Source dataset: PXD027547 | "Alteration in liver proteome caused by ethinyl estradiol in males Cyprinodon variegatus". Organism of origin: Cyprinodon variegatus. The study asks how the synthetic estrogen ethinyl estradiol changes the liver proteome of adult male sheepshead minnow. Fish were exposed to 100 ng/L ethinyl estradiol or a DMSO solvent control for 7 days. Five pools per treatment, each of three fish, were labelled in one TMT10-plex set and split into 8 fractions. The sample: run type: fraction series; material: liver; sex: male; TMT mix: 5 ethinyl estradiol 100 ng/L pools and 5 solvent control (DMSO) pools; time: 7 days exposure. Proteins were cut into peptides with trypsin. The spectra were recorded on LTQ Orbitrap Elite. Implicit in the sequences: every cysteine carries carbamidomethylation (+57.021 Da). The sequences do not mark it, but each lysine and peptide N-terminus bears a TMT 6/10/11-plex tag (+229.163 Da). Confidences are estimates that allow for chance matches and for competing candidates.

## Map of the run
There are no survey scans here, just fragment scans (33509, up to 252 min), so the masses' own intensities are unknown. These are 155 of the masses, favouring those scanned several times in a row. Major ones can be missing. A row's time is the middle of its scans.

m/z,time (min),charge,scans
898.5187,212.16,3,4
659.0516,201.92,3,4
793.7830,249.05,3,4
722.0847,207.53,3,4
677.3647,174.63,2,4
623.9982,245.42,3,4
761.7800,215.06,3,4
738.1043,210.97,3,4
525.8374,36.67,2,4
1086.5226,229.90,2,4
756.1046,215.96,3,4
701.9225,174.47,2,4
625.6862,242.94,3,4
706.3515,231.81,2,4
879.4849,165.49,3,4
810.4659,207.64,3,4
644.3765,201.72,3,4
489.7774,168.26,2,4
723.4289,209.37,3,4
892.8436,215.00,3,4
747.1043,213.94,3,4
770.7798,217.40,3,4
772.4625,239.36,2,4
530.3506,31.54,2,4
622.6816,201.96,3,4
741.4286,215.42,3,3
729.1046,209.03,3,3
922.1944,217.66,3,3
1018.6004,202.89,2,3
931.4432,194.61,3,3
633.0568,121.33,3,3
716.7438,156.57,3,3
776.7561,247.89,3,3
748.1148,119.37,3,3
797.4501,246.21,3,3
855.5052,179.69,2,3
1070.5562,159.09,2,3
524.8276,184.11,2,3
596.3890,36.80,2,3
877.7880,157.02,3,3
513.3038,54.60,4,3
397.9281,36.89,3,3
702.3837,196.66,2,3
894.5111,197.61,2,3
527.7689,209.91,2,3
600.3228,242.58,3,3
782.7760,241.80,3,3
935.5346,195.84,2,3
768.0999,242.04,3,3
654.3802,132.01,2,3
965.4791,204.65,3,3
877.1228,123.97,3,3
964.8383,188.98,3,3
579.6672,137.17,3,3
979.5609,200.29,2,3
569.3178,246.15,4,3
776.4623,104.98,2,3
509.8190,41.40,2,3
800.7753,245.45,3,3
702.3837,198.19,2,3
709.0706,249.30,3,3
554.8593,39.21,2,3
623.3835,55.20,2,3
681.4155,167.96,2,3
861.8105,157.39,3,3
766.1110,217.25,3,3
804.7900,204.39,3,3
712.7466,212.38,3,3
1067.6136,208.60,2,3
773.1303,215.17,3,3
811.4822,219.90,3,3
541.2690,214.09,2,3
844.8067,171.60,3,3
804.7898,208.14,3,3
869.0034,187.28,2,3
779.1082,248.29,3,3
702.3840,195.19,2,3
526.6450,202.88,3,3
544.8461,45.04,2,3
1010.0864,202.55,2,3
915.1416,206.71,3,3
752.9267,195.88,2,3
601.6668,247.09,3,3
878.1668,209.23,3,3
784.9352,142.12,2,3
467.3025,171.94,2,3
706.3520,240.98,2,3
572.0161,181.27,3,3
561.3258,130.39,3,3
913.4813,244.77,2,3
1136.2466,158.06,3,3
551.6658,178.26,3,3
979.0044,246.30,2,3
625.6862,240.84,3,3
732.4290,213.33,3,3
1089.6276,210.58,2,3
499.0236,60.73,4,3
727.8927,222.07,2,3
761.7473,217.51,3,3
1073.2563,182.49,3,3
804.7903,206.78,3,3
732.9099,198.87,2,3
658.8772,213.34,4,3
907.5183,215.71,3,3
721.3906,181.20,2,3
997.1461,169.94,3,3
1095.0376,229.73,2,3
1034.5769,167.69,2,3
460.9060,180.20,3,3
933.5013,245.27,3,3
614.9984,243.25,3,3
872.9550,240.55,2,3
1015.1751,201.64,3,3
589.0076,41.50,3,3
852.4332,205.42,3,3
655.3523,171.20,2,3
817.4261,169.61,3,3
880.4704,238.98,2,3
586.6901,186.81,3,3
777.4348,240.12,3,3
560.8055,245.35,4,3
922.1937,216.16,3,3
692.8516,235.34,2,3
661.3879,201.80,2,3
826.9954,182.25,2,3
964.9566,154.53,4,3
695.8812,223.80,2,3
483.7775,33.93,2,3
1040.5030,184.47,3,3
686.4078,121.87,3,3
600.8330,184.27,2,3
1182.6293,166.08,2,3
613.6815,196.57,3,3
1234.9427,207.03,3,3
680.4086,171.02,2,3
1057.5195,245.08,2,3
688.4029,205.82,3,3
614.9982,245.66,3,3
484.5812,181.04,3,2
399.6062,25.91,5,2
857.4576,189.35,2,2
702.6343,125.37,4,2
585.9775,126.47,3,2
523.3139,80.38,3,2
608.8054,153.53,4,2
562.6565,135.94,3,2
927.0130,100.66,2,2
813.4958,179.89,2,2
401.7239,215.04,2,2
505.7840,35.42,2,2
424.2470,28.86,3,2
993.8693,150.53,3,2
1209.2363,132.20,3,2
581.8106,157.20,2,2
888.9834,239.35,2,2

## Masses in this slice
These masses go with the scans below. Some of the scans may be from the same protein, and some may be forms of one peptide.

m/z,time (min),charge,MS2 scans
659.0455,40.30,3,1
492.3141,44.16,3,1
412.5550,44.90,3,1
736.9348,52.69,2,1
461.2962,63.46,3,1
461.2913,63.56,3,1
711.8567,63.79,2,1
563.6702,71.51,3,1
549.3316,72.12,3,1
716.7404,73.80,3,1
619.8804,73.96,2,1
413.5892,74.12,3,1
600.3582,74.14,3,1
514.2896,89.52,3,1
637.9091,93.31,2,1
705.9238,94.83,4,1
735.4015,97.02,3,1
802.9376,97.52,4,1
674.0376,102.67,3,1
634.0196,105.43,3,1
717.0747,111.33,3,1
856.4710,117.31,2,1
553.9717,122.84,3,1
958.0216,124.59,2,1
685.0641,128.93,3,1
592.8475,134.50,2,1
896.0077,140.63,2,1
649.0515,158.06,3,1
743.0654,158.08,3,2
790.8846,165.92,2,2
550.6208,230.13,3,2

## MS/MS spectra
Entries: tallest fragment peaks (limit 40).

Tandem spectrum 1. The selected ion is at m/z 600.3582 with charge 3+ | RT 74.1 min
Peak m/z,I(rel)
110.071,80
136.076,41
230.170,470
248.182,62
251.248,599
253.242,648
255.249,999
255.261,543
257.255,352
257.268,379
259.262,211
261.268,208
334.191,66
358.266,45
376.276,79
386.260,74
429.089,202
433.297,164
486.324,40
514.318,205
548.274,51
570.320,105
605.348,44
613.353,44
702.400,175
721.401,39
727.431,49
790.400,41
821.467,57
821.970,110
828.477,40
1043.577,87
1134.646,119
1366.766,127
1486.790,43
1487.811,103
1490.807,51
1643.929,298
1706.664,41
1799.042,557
Candidates, best first:
- GVQVNTLRPGDGK (good, 90%)
Ions assigned: [(230.17, "whole tag"), (358.27, "a2"), (376.28, "y1"), (386.26, "b2"), (433.30, "y2"), (486.32, "a3"), (514.32, "b3"), (605.35, "y4"), (702.40, "y5"), (727.43, "b5"), (828.48, "b6"), (1366.77, "b11")]

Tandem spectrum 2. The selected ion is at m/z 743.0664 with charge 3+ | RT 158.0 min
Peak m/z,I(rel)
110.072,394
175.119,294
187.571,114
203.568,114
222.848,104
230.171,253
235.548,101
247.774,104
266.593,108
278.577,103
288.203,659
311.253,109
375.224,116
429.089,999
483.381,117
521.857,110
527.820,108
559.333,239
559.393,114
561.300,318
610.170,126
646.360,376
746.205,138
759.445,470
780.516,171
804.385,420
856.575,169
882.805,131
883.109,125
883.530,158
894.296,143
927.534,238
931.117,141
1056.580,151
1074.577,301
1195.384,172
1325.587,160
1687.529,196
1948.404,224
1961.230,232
Candidates, best first:
- LTDSIVSEVLHGADGTDIR (good, 90%)
Ions assigned: [(110.07, "imm(H)"), (175.12, "y1"), (230.17, "whole tag"), (288.20, "y2"), (559.33, "b3"), (561.30, "y5"), (646.36, "b4"), (759.45, "b5"), (804.39, "y8"), (927.53, "b7-H2O"), (1056.58, "b8-H2O")]

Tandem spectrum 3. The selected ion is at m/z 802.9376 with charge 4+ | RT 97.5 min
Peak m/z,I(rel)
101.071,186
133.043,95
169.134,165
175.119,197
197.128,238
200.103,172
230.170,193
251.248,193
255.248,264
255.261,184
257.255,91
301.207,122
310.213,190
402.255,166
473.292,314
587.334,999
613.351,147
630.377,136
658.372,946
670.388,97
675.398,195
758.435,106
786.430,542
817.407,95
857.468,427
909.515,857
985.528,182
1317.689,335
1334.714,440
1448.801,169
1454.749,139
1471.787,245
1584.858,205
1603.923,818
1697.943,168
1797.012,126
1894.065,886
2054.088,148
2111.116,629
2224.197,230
Candidates, best first:
- ATANAQAQLGCPVIIHPGRDPAAPAEVVR (firm, 99%)
Ions assigned: [(101.07, "imm(Q)"), (133.04, "imm(C(cam))"), (169.13, "internal-PV-CO"), (175.12, "y1"), (197.13, "internal-PV"), (200.10, "internal-AQ"), (230.17, "whole tag"), (301.21, "b1"), (310.21, "internal-PVI"), (402.26, "b2"), (473.29, "b3"), (587.33, "b4"), (630.38, "a5"), (658.37, "b5"), (670.39, "y6"), (758.44, "a6"), (786.43, "b6"), (857.47, "b7"), (909.52, "y9"), (985.53, "b8"), (1317.69, "y13-NH3"), (1334.71, "y13"), (1471.79, "y14"), (1584.86, "y15"), (1697.94, "y16"), (1797.01, "y17"), (1894.07, "y18"), (2054.09, "y19"), (2111.12, "y20"), (2224.20, "y21")]

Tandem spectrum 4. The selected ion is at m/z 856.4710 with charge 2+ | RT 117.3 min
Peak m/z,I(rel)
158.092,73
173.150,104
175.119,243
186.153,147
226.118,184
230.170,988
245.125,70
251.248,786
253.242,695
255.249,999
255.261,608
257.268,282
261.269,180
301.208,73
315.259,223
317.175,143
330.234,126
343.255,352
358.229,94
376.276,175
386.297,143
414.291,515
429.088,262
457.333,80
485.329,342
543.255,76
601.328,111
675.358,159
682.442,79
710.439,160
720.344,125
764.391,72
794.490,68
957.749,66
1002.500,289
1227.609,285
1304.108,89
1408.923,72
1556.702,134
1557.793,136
Candidates, best first:
- LAAPQPTEGWSGLR (good, 90%)
Ions assigned: [(158.09, "y1-NH3"), (175.12, "y1"), (230.17, "whole tag"), (315.26, "a1"), (343.26, "b1"), (386.30, "a2"), (414.29, "b2"), (457.33, "a3"), (485.33, "b3"), (675.36, "y6"), (682.44, "a5"), (710.44, "b5"), (1002.50, "y9"), (1227.61, "y11")]

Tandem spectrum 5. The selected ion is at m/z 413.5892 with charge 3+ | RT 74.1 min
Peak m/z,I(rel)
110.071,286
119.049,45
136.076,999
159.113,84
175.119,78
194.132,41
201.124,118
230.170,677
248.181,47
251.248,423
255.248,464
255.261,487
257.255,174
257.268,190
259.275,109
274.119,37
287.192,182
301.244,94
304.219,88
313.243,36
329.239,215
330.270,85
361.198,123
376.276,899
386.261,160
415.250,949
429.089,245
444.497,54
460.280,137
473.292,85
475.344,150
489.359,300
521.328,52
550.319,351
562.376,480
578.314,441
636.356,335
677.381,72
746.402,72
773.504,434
Candidates, best first:
- GQYVSVK (firm, 99%)
Ions assigned: [(136.08, "imm(Y)"), (230.17, "whole tag"), (287.19, "b1"), (376.28, "y1"), (415.25, "b2"), (475.34, "y2"), (550.32, "a3"), (562.38, "y3"), (578.31, "b3"), (677.38, "b4"), (746.40, "b5-H2O")]

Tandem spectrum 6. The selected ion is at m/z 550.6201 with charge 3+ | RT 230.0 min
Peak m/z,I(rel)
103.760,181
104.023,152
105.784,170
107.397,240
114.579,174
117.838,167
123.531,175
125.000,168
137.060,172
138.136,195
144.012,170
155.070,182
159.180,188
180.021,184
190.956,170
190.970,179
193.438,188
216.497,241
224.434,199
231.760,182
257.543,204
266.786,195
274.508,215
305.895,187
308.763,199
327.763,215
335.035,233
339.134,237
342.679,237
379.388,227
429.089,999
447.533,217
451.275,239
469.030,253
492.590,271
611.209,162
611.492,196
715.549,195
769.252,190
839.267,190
Candidates, best first: none found

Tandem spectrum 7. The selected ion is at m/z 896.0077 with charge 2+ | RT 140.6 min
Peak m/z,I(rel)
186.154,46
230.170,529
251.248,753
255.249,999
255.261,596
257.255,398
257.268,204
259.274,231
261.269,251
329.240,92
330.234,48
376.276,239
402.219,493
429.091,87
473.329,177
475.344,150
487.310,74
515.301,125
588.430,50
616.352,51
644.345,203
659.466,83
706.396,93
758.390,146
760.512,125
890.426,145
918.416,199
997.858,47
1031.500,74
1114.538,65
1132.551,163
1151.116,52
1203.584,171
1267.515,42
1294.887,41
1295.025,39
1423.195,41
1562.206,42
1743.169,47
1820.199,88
Candidates, best first:
- GDIENCLTAIVK (firm, 99%)
Ions assigned: [(230.17, "whole tag"), (376.28, "y1"), (402.22, "b2"), (475.34, "y2"), (487.31, "a3"), (515.30, "b3"), (588.43, "y3"), (616.35, "a4"), (644.35, "b4"), (659.47, "y4"), (758.39, "b5"), (760.51, "y5"), (890.43, "a6"), (918.42, "b6"), (1031.50, "b7"), (1114.54, "b8-H2O"), (1132.55, "b8"), (1203.58, "b9")]

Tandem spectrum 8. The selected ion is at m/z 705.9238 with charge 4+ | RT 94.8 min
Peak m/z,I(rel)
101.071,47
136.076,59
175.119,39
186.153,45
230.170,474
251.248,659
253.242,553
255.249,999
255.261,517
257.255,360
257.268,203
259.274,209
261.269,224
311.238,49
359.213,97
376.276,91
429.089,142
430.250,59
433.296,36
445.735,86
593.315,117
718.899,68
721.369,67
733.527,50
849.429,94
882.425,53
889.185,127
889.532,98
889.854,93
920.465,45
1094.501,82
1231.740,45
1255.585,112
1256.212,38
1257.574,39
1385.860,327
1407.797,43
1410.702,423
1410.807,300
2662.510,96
Candidates, best first:
- EAYQQATGKPLEAELKK (good, 90%)
Ions assigned: [(101.07, "imm(Q)"), (136.08, "imm(Y)"), (230.17, "whole tag"), (359.21, "b1"), (376.28, "y1"), (430.25, "b2"), (593.32, "b3"), (721.37, "b4"), (733.53, "y2"), (849.43, "b5"), (920.47, "b6"), (1231.74, "y16^2"), (1385.86, "y8")]

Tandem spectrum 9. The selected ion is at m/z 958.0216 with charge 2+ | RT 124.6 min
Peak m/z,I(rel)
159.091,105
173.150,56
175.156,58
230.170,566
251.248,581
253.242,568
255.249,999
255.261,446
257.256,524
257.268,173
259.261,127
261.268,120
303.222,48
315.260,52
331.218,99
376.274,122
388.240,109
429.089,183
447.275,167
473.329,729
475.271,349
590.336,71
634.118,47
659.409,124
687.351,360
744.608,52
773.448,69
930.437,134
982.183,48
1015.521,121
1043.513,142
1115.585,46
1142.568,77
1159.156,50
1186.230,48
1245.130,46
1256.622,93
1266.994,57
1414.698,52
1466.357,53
Candidates, best first:
- TGSPN[Deamidated]GEGLVNWPK (firm, 98%)
Ions assigned: [(159.09, "imm(W)"), (230.17, "whole tag"), (303.22, "a1"), (331.22, "b1"), (376.27, "y1"), (388.24, "b2"), (447.28, "a3"), (473.33, "y2"), (475.27, "b3"), (659.41, "y3"), (687.35, "b5"), (773.45, "y4"), (930.44, "b8"), (1015.52, "a9"), (1043.51, "b9"), (1256.62, "b11")]

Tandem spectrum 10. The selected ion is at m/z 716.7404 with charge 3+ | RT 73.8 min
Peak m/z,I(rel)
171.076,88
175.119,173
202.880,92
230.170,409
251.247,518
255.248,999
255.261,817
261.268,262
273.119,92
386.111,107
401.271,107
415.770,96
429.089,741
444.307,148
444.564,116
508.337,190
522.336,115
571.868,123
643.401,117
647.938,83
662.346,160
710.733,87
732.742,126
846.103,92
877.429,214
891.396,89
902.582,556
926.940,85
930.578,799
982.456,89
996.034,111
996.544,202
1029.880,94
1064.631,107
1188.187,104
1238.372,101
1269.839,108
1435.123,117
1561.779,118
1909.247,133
Candidates, best first:
- KAGGGTIVENTTTGIDR (good, 90%)
Ions assigned: [(175.12, "y1"), (230.17, "whole tag"), (273.12, "y2-NH3"), (522.34, "b7^2"), (571.87, "b8^2"), (662.35, "y6"), (710.73, "parent-H2O^3"), (877.43, "y8"), (902.58, "a6"), (930.58, "b6"), (1561.78, "y16")]

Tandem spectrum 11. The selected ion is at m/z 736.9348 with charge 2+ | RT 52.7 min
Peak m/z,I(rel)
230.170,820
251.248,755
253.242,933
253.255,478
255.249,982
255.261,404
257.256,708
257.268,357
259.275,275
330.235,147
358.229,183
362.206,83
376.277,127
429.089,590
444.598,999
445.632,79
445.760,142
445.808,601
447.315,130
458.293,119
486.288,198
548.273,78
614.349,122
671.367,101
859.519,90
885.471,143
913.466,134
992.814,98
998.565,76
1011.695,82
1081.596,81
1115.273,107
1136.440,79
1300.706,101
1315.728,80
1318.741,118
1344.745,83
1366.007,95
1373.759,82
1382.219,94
Candidates, best first:
- QQQGNQLAK (good, 90%)
Ions assigned: [(230.17, "whole tag"), (330.24, "a1"), (358.23, "b1"), (376.28, "y1"), (447.32, "y2"), (458.29, "a2"), (486.29, "b2"), (614.35, "b3"), (671.37, "b4"), (859.52, "y6"), (885.47, "a6"), (913.47, "b6")]

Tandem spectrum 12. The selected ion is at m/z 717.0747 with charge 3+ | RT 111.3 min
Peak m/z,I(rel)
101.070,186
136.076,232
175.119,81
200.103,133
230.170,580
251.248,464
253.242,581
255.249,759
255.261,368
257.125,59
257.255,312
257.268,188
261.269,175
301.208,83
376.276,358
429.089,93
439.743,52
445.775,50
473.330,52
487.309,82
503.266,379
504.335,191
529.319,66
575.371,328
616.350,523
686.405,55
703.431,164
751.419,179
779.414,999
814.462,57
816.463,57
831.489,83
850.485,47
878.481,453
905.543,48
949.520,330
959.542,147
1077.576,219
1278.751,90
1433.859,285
Candidates, best first:
- TGDLYVAQIGAQQAQK (firm, 99%)
Ions assigned: [(101.07, "imm(Q)"), (136.08, "imm(Y)"), (200.10, "internal-AQ"), (230.17, "whole tag"), (257.13, "internal-QQ"), (376.28, "y1"), (487.31, "y2-NH3"), (503.27, "b3"), (504.34, "y2"), (575.37, "y3"), (616.35, "b4"), (686.41, "y4-NH3"), (703.43, "y4"), (751.42, "a5"), (779.41, "b5"), (814.46, "y5-NH3"), (831.49, "y5"), (850.49, "a6"), (878.48, "b6"), (949.52, "b7"), (959.54, "y7"), (1077.58, "b8")]

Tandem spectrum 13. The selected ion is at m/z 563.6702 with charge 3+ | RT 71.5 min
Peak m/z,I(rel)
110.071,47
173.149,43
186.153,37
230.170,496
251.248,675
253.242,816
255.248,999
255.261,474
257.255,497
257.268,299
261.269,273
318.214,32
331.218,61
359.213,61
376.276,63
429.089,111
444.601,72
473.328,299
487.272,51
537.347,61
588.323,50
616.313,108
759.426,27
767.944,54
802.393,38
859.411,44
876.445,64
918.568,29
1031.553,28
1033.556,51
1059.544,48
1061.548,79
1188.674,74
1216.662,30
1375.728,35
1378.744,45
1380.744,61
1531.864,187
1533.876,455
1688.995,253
Candidates, best first:
- EQEWGKPK (good, 90%)
Ions assigned: [(230.17, "whole tag"), (331.22, "a1"), (359.21, "b1"), (376.28, "y1"), (473.33, "y2"), (487.27, "b2"), (537.35, "y5^2"), (588.32, "a3"), (616.31, "b3"), (802.39, "b4"), (859.41, "b5"), (1188.67, "a6"), (1216.66, "b6"), (1689.00, "parent")]

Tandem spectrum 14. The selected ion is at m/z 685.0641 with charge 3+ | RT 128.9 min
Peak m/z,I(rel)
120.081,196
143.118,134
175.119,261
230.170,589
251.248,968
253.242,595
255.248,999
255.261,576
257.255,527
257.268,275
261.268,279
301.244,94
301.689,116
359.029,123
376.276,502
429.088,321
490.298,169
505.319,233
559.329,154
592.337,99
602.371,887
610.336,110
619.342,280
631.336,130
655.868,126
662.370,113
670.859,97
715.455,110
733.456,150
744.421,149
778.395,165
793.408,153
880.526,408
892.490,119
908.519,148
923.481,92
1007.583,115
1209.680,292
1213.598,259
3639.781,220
Candidates, best first:
- DRFIFVTETLPEK (firm, 99%)
Ions assigned: [(120.08, "imm(F)"), (230.17, "whole tag"), (301.69, "y3^2"), (376.28, "y1"), (505.32, "y2"), (602.37, "y3"), (610.34, "b8-H2O^2"), (619.34, "b8^2"), (631.34, "b3-NH3"), (715.46, "y4"), (744.42, "b4-NH3"), (880.53, "a5"), (908.52, "b5"), (1007.58, "b6")]

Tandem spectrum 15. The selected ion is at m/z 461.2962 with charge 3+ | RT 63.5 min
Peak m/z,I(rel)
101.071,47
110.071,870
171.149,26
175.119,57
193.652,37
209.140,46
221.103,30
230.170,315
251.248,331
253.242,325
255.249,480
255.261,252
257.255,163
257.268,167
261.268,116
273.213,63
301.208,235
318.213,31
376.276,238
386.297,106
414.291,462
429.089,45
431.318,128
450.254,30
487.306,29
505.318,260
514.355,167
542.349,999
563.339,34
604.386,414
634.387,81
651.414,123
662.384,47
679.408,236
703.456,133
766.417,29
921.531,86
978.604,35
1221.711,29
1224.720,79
Candidates, best first:
- AIQHVVEK (good, 90%)
Ions assigned: [(101.07, "imm(Q)"), (110.07, "imm(H)"), (230.17, "whole tag"), (273.21, "a1"), (301.21, "b1"), (376.28, "y1"), (386.30, "a2"), (414.29, "b2"), (487.31, "y2-H2O"), (505.32, "y2"), (514.36, "a3"), (542.35, "b3"), (604.39, "y3"), (651.41, "a4"), (662.38, "b4-NH3"), (679.41, "b4"), (703.46, "y4")]

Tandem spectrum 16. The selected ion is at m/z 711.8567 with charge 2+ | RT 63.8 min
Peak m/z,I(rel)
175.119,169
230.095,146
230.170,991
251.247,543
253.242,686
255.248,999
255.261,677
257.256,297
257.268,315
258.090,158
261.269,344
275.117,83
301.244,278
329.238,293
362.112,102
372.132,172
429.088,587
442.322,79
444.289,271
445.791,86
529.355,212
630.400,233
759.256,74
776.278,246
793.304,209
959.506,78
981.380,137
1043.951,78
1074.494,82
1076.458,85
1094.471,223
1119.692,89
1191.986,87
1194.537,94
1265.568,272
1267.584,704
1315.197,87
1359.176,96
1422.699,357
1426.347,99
Candidates, best first:
- VISTPCNSCR (firm, 99%)
Ions assigned: [(175.12, "y1"), (230.17, "whole tag"), (301.24, "a1"), (329.24, "b1"), (362.11, "internal-CNS"), (372.13, "internal-PCN"), (442.32, "b2"), (529.36, "b3"), (630.40, "b4"), (776.28, "y6-NH3"), (793.30, "y6"), (981.38, "y8"), (1076.46, "y9-H2O"), (1094.47, "y9"), (1422.70, "parent")]

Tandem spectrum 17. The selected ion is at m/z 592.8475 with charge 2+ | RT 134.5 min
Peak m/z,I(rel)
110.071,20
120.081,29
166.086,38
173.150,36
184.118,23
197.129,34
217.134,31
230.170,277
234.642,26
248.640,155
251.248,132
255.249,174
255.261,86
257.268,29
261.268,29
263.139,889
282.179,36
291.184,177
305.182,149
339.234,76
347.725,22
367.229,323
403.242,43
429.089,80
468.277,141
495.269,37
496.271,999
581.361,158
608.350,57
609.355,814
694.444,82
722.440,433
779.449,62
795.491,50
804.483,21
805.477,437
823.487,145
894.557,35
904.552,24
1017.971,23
Candidates, best first:
- HELLTVPF (firm, 99%)
Ions assigned: [(110.07, "imm(H)"), (120.08, "imm(F)"), (166.09, "y1"), (197.13, "internal-VP"), (230.17, "whole tag"), (263.14, "y2"), (339.23, "a1"), (367.23, "b1"), (403.24, "b5-H2O^2"), (468.28, "a2"), (496.27, "b2"), (581.36, "a3"), (609.36, "b3"), (694.44, "a4"), (722.44, "b4"), (795.49, "a5"), (805.48, "b5-H2O"), (823.49, "b5"), (904.55, "b6-H2O")]

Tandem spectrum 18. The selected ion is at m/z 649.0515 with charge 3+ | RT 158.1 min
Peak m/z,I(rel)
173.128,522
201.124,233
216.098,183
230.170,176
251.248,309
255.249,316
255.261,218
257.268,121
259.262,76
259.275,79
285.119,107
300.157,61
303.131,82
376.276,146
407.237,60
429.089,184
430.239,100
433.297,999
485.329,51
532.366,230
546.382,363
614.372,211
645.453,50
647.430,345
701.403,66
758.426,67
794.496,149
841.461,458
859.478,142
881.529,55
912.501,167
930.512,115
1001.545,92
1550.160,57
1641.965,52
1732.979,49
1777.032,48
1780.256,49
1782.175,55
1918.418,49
Candidates, best first:
- AIAESGTAALDALVGK (firm, 99%)
Ions assigned: [(230.17, "whole tag"), (300.16, "internal-ALD"), (376.28, "y1"), (433.30, "y2"), (485.33, "b3"), (532.37, "y3"), (614.37, "b4"), (645.45, "y4"), (701.40, "b5"), (758.43, "b6"), (841.46, "b7-H2O"), (859.48, "b7"), (912.50, "b8-H2O"), (930.51, "b8"), (1001.55, "b9")]

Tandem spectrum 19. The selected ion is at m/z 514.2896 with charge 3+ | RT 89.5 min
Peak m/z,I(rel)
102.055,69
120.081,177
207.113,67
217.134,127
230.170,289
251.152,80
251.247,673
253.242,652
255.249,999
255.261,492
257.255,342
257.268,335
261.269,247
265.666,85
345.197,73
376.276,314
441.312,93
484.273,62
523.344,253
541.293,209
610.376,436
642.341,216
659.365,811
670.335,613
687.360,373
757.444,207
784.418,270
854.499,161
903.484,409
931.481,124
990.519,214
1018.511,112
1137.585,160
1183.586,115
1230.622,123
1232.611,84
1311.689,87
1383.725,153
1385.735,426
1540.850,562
Candidates, best first:
- DRGEPFSFK (firm, 99%)
Ions assigned: [(102.06, "imm(E)"), (120.08, "imm(F)"), (230.17, "whole tag"), (251.15, "b2^2"), (345.20, "b1"), (376.28, "y1"), (484.27, "b2-NH3"), (523.34, "y2"), (541.29, "b3-NH3"), (610.38, "y3"), (659.37, "a4"), (670.34, "b4-NH3"), (687.36, "b4"), (757.44, "y4"), (784.42, "b5"), (854.50, "y5"), (903.48, "a6"), (931.48, "b6"), (990.52, "a7"), (1018.51, "b7"), (1540.85, "parent")]

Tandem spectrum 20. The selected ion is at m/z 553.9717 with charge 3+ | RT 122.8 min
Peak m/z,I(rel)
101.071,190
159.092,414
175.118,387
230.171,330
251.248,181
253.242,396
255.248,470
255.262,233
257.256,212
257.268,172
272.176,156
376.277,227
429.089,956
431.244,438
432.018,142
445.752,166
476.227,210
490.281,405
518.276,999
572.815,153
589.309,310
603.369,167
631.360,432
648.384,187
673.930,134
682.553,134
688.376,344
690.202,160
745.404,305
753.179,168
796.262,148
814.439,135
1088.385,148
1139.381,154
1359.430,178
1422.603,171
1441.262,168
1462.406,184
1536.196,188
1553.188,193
Candidates, best first:
- SNSLNQVVLWDR (firm, 99%)
Ions assigned: [(101.07, "imm(Q)"), (159.09, "imm(W)"), (175.12, "y1"), (230.17, "whole tag"), (431.24, "b2"), (476.23, "y3"), (490.28, "a3"), (518.28, "b3"), (589.31, "y4"), (603.37, "a4"), (631.36, "b4"), (688.38, "y5"), (745.40, "b5")]

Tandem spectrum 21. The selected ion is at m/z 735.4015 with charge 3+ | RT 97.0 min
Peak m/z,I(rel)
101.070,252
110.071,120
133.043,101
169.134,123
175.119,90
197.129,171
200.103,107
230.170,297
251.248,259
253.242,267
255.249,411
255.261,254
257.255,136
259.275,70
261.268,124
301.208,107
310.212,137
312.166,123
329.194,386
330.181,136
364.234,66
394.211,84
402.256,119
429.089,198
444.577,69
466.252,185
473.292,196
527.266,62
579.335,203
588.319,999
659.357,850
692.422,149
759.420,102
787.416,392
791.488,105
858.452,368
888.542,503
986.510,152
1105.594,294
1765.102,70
Against scan 3, the neutral mass is about 1004.54 Da lighter. Shared peaks include scan 3's b1, b2, b3 and y1.
Candidates, best first:
- ATAN[Deamidated]AQAQLGCPVIIHPGR (firm, 99%)
Ions assigned: [(101.07, "imm(Q)"), (110.07, "imm(H)"), (133.04, "imm(C(cam))"), (169.13, "internal-PV-CO"), (175.12, "y1"), (197.13, "internal-PV"), (200.10, "internal-AQ"), (230.17, "whole tag"), (301.21, "b1"), (310.21, "internal-PVI"), (312.17, "y3-NH3"), (329.19, "y3"), (364.23, "internal-IIH"), (402.26, "b2"), (466.25, "y4"), (473.29, "b3"), (579.34, "y5"), (588.32, "b4"), (659.36, "b5"), (692.42, "y6"), (759.42, "a6"), (787.42, "b6"), (791.49, "y7"), (858.45, "b7"), (888.54, "y8"), (986.51, "b8"), (1105.59, "y10")]

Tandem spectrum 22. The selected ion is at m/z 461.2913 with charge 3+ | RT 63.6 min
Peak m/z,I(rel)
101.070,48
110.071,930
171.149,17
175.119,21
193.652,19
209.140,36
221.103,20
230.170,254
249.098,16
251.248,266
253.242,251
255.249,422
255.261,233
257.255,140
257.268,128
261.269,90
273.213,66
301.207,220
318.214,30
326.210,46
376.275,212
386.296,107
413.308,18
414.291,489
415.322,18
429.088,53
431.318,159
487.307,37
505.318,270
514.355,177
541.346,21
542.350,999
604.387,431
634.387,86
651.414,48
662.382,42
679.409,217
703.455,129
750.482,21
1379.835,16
Same precursor as scan 15 and at about the same time. Shared peaks include that scan's b1, b2, b3, b4, y1, y2, y3 and y4.
Candidates, best first:
- AIQHVVEK (firm, 99%)
Ions assigned: [(101.07, "imm(Q)"), (110.07, "imm(H)"), (230.17, "whole tag"), (273.21, "a1"), (301.21, "b1"), (376.28, "y1"), (386.30, "a2"), (414.29, "b2"), (487.31, "y2-H2O"), (505.32, "y2"), (514.36, "a3"), (542.35, "b3"), (604.39, "y3"), (651.41, "a4"), (662.38, "b4-NH3"), (679.41, "b4"), (703.46, "y4")]

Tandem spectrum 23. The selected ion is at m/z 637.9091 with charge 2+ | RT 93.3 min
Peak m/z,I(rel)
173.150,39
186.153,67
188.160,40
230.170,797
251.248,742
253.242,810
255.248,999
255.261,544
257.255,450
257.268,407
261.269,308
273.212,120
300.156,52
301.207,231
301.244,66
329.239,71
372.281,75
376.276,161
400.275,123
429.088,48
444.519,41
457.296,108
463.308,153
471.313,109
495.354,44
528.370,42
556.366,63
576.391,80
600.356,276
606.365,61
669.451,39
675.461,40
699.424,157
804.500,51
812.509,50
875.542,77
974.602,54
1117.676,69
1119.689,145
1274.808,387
Candidates, best first:
- AVAEVISK (firm, 99%)
Ions assigned: [(230.17, "whole tag"), (273.21, "a1"), (300.16, "internal-VAE"), (301.21, "b1"), (372.28, "a2"), (376.28, "y1"), (400.28, "b2"), (463.31, "y2"), (471.31, "b3"), (576.39, "y3"), (600.36, "b4"), (675.46, "y4"), (699.42, "b5"), (804.50, "y5"), (812.51, "b6"), (875.54, "y6"), (974.60, "y7"), (1274.81, "parent")]

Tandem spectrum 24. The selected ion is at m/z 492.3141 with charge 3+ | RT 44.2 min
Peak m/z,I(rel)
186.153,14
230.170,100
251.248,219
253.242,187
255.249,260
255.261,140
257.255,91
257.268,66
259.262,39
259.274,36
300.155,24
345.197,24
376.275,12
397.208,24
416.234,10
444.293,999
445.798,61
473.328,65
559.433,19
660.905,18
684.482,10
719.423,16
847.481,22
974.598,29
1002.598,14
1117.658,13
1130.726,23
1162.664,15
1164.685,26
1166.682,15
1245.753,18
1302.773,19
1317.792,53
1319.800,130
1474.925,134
Candidates, best first:
- DATKQPK (good, 90%)
Ions assigned: [(230.17, "whole tag"), (345.20, "b1"), (376.28, "y1"), (416.23, "b2"), (473.33, "y2"), (974.60, "a5"), (1002.60, "b5"), (1130.73, "y6"), (1474.93, "parent")]

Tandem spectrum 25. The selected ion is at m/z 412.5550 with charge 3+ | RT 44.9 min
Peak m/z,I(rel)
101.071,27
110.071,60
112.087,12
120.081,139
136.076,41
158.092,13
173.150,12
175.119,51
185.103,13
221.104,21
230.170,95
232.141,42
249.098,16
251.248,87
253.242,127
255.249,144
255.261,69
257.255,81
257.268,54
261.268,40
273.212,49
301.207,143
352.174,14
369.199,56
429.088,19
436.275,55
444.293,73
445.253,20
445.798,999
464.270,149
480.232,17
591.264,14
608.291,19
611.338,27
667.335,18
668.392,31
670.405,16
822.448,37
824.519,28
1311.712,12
Candidates, best first:
- AYFQQHGR (firm, 99%)
Ions assigned: [(101.07, "imm(Q)"), (110.07, "imm(H)"), (112.09, "imm(R-NH3)"), (120.08, "imm(F)"), (136.08, "imm(Y)"), (158.09, "y1-NH3"), (175.12, "y1"), (185.10, "y3^2"), (230.17, "whole tag"), (232.14, "y2"), (273.21, "a1"), (301.21, "b1"), (352.17, "y3-NH3"), (369.20, "y3"), (436.28, "a2"), (464.27, "b2"), (480.23, "y4-NH3"), (608.29, "y5-NH3"), (611.34, "b3")]

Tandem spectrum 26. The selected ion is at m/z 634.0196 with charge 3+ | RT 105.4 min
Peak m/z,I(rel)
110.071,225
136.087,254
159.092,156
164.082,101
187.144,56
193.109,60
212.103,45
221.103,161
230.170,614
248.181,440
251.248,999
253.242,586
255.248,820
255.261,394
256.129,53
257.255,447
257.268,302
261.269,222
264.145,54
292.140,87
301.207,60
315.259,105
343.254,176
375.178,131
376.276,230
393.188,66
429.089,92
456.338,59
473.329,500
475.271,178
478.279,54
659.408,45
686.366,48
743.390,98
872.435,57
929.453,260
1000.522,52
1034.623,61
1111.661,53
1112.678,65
Candidates, best first:
- TGSPNGEGVVNWPK (firm, 99%)
Ions assigned: [(159.09, "imm(W)"), (230.17, "whole tag"), (376.28, "y1"), (473.33, "y2"), (475.27, "b3"), (659.41, "y3"), (686.37, "b5"), (743.39, "b6"), (872.44, "b7"), (929.45, "b8")]

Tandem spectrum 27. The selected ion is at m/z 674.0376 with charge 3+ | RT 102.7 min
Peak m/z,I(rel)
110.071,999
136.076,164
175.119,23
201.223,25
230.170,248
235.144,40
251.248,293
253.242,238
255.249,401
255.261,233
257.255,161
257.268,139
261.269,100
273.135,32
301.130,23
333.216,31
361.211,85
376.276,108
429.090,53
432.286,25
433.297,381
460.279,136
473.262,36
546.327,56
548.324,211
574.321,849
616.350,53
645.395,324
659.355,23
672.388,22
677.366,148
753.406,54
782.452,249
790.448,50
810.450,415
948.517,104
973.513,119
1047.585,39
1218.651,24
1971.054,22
Candidates, best first:
- MVNVHYVGTLEN[Deamidated]GK (firm, 99%)
Ions assigned: [(110.07, "imm(H)"), (136.08, "imm(Y)"), (230.17, "whole tag"), (273.14, "internal-HY-CO"), (301.13, "internal-HY"), (333.22, "a1"), (361.21, "b1"), (376.28, "y1"), (432.29, "a2"), (433.30, "y2"), (460.28, "b2"), (546.33, "a3"), (548.32, "y3"), (574.32, "b3"), (659.36, "y4-H2O"), (677.37, "y4"), (782.45, "a5"), (790.45, "y5"), (810.45, "b5"), (948.52, "y7"), (973.51, "b6"), (1047.59, "y8")]

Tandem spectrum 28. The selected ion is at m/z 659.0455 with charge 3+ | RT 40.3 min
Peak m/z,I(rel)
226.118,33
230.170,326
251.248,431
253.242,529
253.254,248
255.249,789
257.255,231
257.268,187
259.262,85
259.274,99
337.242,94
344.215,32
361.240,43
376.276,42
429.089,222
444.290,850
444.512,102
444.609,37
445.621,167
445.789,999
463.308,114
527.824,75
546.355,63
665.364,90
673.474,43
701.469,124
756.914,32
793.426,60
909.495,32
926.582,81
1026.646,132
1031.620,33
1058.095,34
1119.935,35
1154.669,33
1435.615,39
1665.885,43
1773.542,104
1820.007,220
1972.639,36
Candidates, best first:
- NKPQQQQSDSK (good, 90%)
Ions assigned: [(230.17, "whole tag"), (344.22, "b1"), (376.28, "y1"), (463.31, "y2"), (527.82, "b5^2"), (665.36, "y4"), (673.47, "a2"), (701.47, "b2"), (756.91, "b9^2"), (793.43, "y5"), (926.58, "b4")]

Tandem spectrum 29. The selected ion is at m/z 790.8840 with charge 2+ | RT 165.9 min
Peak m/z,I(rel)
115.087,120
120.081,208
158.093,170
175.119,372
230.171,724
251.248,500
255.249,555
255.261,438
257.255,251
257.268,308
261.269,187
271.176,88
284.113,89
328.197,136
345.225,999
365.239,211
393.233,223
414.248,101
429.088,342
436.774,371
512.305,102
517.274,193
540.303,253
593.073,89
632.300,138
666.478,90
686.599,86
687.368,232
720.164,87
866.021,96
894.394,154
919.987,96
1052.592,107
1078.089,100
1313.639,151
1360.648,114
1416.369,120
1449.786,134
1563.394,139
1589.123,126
Candidates, best first:
- YFFFDDGN[Deamidated]GLR (firm, 99%)
Ions assigned: [(120.08, "imm(F)"), (158.09, "y1-NH3"), (175.12, "y1"), (230.17, "whole tag"), (271.18, "y2-NH3"), (328.20, "y3-NH3"), (345.23, "y3"), (365.24, "a1"), (393.23, "b1"), (512.31, "a2"), (517.27, "y5"), (540.30, "b2"), (632.30, "y6"), (687.37, "b3"), (894.39, "y8")]

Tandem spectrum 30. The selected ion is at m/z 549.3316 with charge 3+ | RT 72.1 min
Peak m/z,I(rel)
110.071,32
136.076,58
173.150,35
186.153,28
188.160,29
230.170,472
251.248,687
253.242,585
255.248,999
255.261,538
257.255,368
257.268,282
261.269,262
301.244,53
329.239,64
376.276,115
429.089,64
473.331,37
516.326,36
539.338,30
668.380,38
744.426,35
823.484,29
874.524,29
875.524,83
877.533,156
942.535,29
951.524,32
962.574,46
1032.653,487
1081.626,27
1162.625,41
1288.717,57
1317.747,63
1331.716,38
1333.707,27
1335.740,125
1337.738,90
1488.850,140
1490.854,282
Candidates, best first:
- VYKEEYK (good, 90%)
Ions assigned: [(136.08, "imm(Y)"), (230.17, "whole tag"), (301.24, "a1"), (329.24, "b1"), (376.28, "y1"), (539.34, "y2"), (668.38, "y3"), (1317.75, "y6")]

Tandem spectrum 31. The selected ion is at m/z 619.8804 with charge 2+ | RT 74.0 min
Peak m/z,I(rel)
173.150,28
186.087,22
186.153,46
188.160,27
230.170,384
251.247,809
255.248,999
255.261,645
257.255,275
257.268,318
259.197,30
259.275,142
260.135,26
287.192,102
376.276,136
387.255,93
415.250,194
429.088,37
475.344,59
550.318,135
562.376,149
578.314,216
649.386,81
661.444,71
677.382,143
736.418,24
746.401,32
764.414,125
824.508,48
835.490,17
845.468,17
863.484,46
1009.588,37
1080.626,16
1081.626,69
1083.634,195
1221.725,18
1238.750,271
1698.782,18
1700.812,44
Same neutral mass as scan 5, in a different charge state and at about the same time. The peaks in common include that scan's b1, b2, b3, b4, y1, y2 and y3.
Candidates, best first:
- GQYVSVK (firm, 99%)
Ions assigned: [(230.17, "whole tag"), (259.20, "a1"), (287.19, "b1"), (376.28, "y1"), (387.26, "a2"), (415.25, "b2"), (475.34, "y2"), (550.32, "a3"), (562.38, "y3"), (578.31, "b3"), (649.39, "a4"), (661.44, "y4"), (677.38, "b4"), (736.42, "a5"), (746.40, "b5-H2O"), (764.41, "b5"), (824.51, "y5"), (835.49, "a6"), (845.47, "b6-H2O"), (863.48, "b6"), (1238.75, "parent")]

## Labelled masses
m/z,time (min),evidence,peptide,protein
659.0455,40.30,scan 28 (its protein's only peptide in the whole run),NKPQQQQSDSK,tRNA selenocysteine 1-associated protein 1 (A0A3Q2D9T8) (rests on one peptide)
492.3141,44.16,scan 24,DATKQPK,Liver carboxylesterase 2-like (A0A3Q2CHP4)
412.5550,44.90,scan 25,AYFQQHGR,GDP-L-fucose synthase (A0A3Q2DU18)
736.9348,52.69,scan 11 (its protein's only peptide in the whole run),QQQGNQLAK,Syntaxin-7 (A0A3Q2EGS2) (rests on one peptide)
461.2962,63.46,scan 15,AIQHVVEK,GDP-L-fucose synthase (A0A3Q2DU18)
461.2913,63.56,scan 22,AIQHVVEK,GDP-L-fucose synthase (A0A3Q2DU18)
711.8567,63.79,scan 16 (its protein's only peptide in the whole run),VISTPCNSCR,"DnaJ homolog subfamily A member 3, mitochondrial (A0A3Q2E2Q9) (rests on one peptide)"
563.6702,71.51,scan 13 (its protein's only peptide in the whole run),EQEWGKPK,IRF2BP2 (rests on one peptide)
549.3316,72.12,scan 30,VYKEEYK,Annexin (A0A3Q2CCN7)
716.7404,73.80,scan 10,KAGGGTIVENTTTGIDR,N-acetyltaurine hydrolase (A0A3Q2EGX4)
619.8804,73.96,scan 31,GQYVSVK,Liver carboxylesterase 2-like (A0A3Q2CHP4)
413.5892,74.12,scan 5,GQYVSVK,Liver carboxylesterase 2-like (A0A3Q2CHP4)
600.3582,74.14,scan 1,GVQVNTLRPGDGK,peptidylprolyl isomerase (A0A3Q2GBB0)
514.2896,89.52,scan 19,DRGEPFSFK,peptidylprolyl isomerase (A0A3Q2GBB0)
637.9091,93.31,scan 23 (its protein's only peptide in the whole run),AVAEVISK,Endophilin-A2 (A0A3Q2CCI2) (rests on one peptide)
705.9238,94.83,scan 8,EAYQQATGKPLEAELKK,Annexin (A0A3Q2CCN7)
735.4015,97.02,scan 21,ATAN[Deamidated]AQAQLGCPVIIHPGR,N-acetyltaurine hydrolase (A0A3Q2EGX4)
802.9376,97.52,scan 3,ATANAQAQLGCPVIIHPGRDPAAPAEVVR,N-acetyltaurine hydrolase (A0A3Q2EGX4)
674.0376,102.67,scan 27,MVNVHYVGTLEN[Deamidated]GK,peptidylprolyl isomerase (A0A3Q2GBB0)
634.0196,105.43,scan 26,TGSPNGEGVVNWPK,Liver carboxylesterase 2-like (A0A3Q2CHP4)
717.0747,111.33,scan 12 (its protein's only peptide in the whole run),TGDLYVAQIGAQQAQK,NHL repeat-containing protein 3 (A0A3Q2FN97) (rests on one peptide)
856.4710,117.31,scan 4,LAAPQPTEGWSGLR,Liver carboxylesterase 2-like (A0A3Q2CHP4)
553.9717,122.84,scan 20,SNSLNQVVLWDR,Signal peptidase complex subunit 3 (A0A3Q2E739)
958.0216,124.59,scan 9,TGSPN[Deamidated]GEGLVNWPK,Liver carboxylesterase 2-like (A0A3Q2CHP4)
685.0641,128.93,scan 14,DRFIFVTETLPEK,Liver carboxylesterase 2-like (A0A3Q2CHP4)
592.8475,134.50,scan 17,HELLTVPF,Liver carboxylesterase 2-like (A0A3Q2CHP4)
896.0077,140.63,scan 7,GDIENCLTAIVK,Annexin (A0A3Q2CCN7)
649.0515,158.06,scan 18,AIAESGTAALDALVGK,Liver carboxylesterase 2-like (A0A3Q2CHP4)
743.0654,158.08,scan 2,LTDSIVSEVLHGADGTDIR,N-acetyltaurine hydrolase (A0A3Q2EGX4)
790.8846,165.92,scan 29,YFFFDDGN[Deamidated]GLR,Signal peptidase complex subunit 3 (A0A3Q2E739)
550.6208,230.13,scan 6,unlabelled,-

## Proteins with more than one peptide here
- Scans 1, 19 and 27: 3 peptides of peptidylprolyl isomerase (A0A3Q2GBB0). These scans cover residues 2-14, 22-35 and 42-50 of its 107 residues.
- Scans 2, 3, 10 and 21: 4 peptides of N-acetyltaurine hydrolase (A0A3Q2EGX4). These scans cover residues 89-105, 145-163 and 186-214 of its 349 residues.
- Scans 4, 5, 9, 14, 17, 18, 24, 26 and 31: 8 peptides of Liver carboxylesterase 2-like (A0A3Q2CHP4). These scans cover residues 40-46, 71-91, 248-263, 500-513, 537-549, 861-868 and 1032-1045 of its 1094 residues.
- Scans 7, 8 and 30: 3 peptides of Annexin (A0A3Q2CCN7). These scans cover residues 74-90, 147-153 and 248-259 of its 337 residues.
- Scans 15, 22 and 25: 2 peptides of GDP-L-fucose synthase (A0A3Q2DU18). These scans cover residues 25-32 and 160-167 of its 325 residues.
- Scans 20 and 29: 2 peptides of Signal peptidase complex subunit 3 (A0A3Q2E739). These scans cover residues 97-108 and 127-137 of its 180 residues.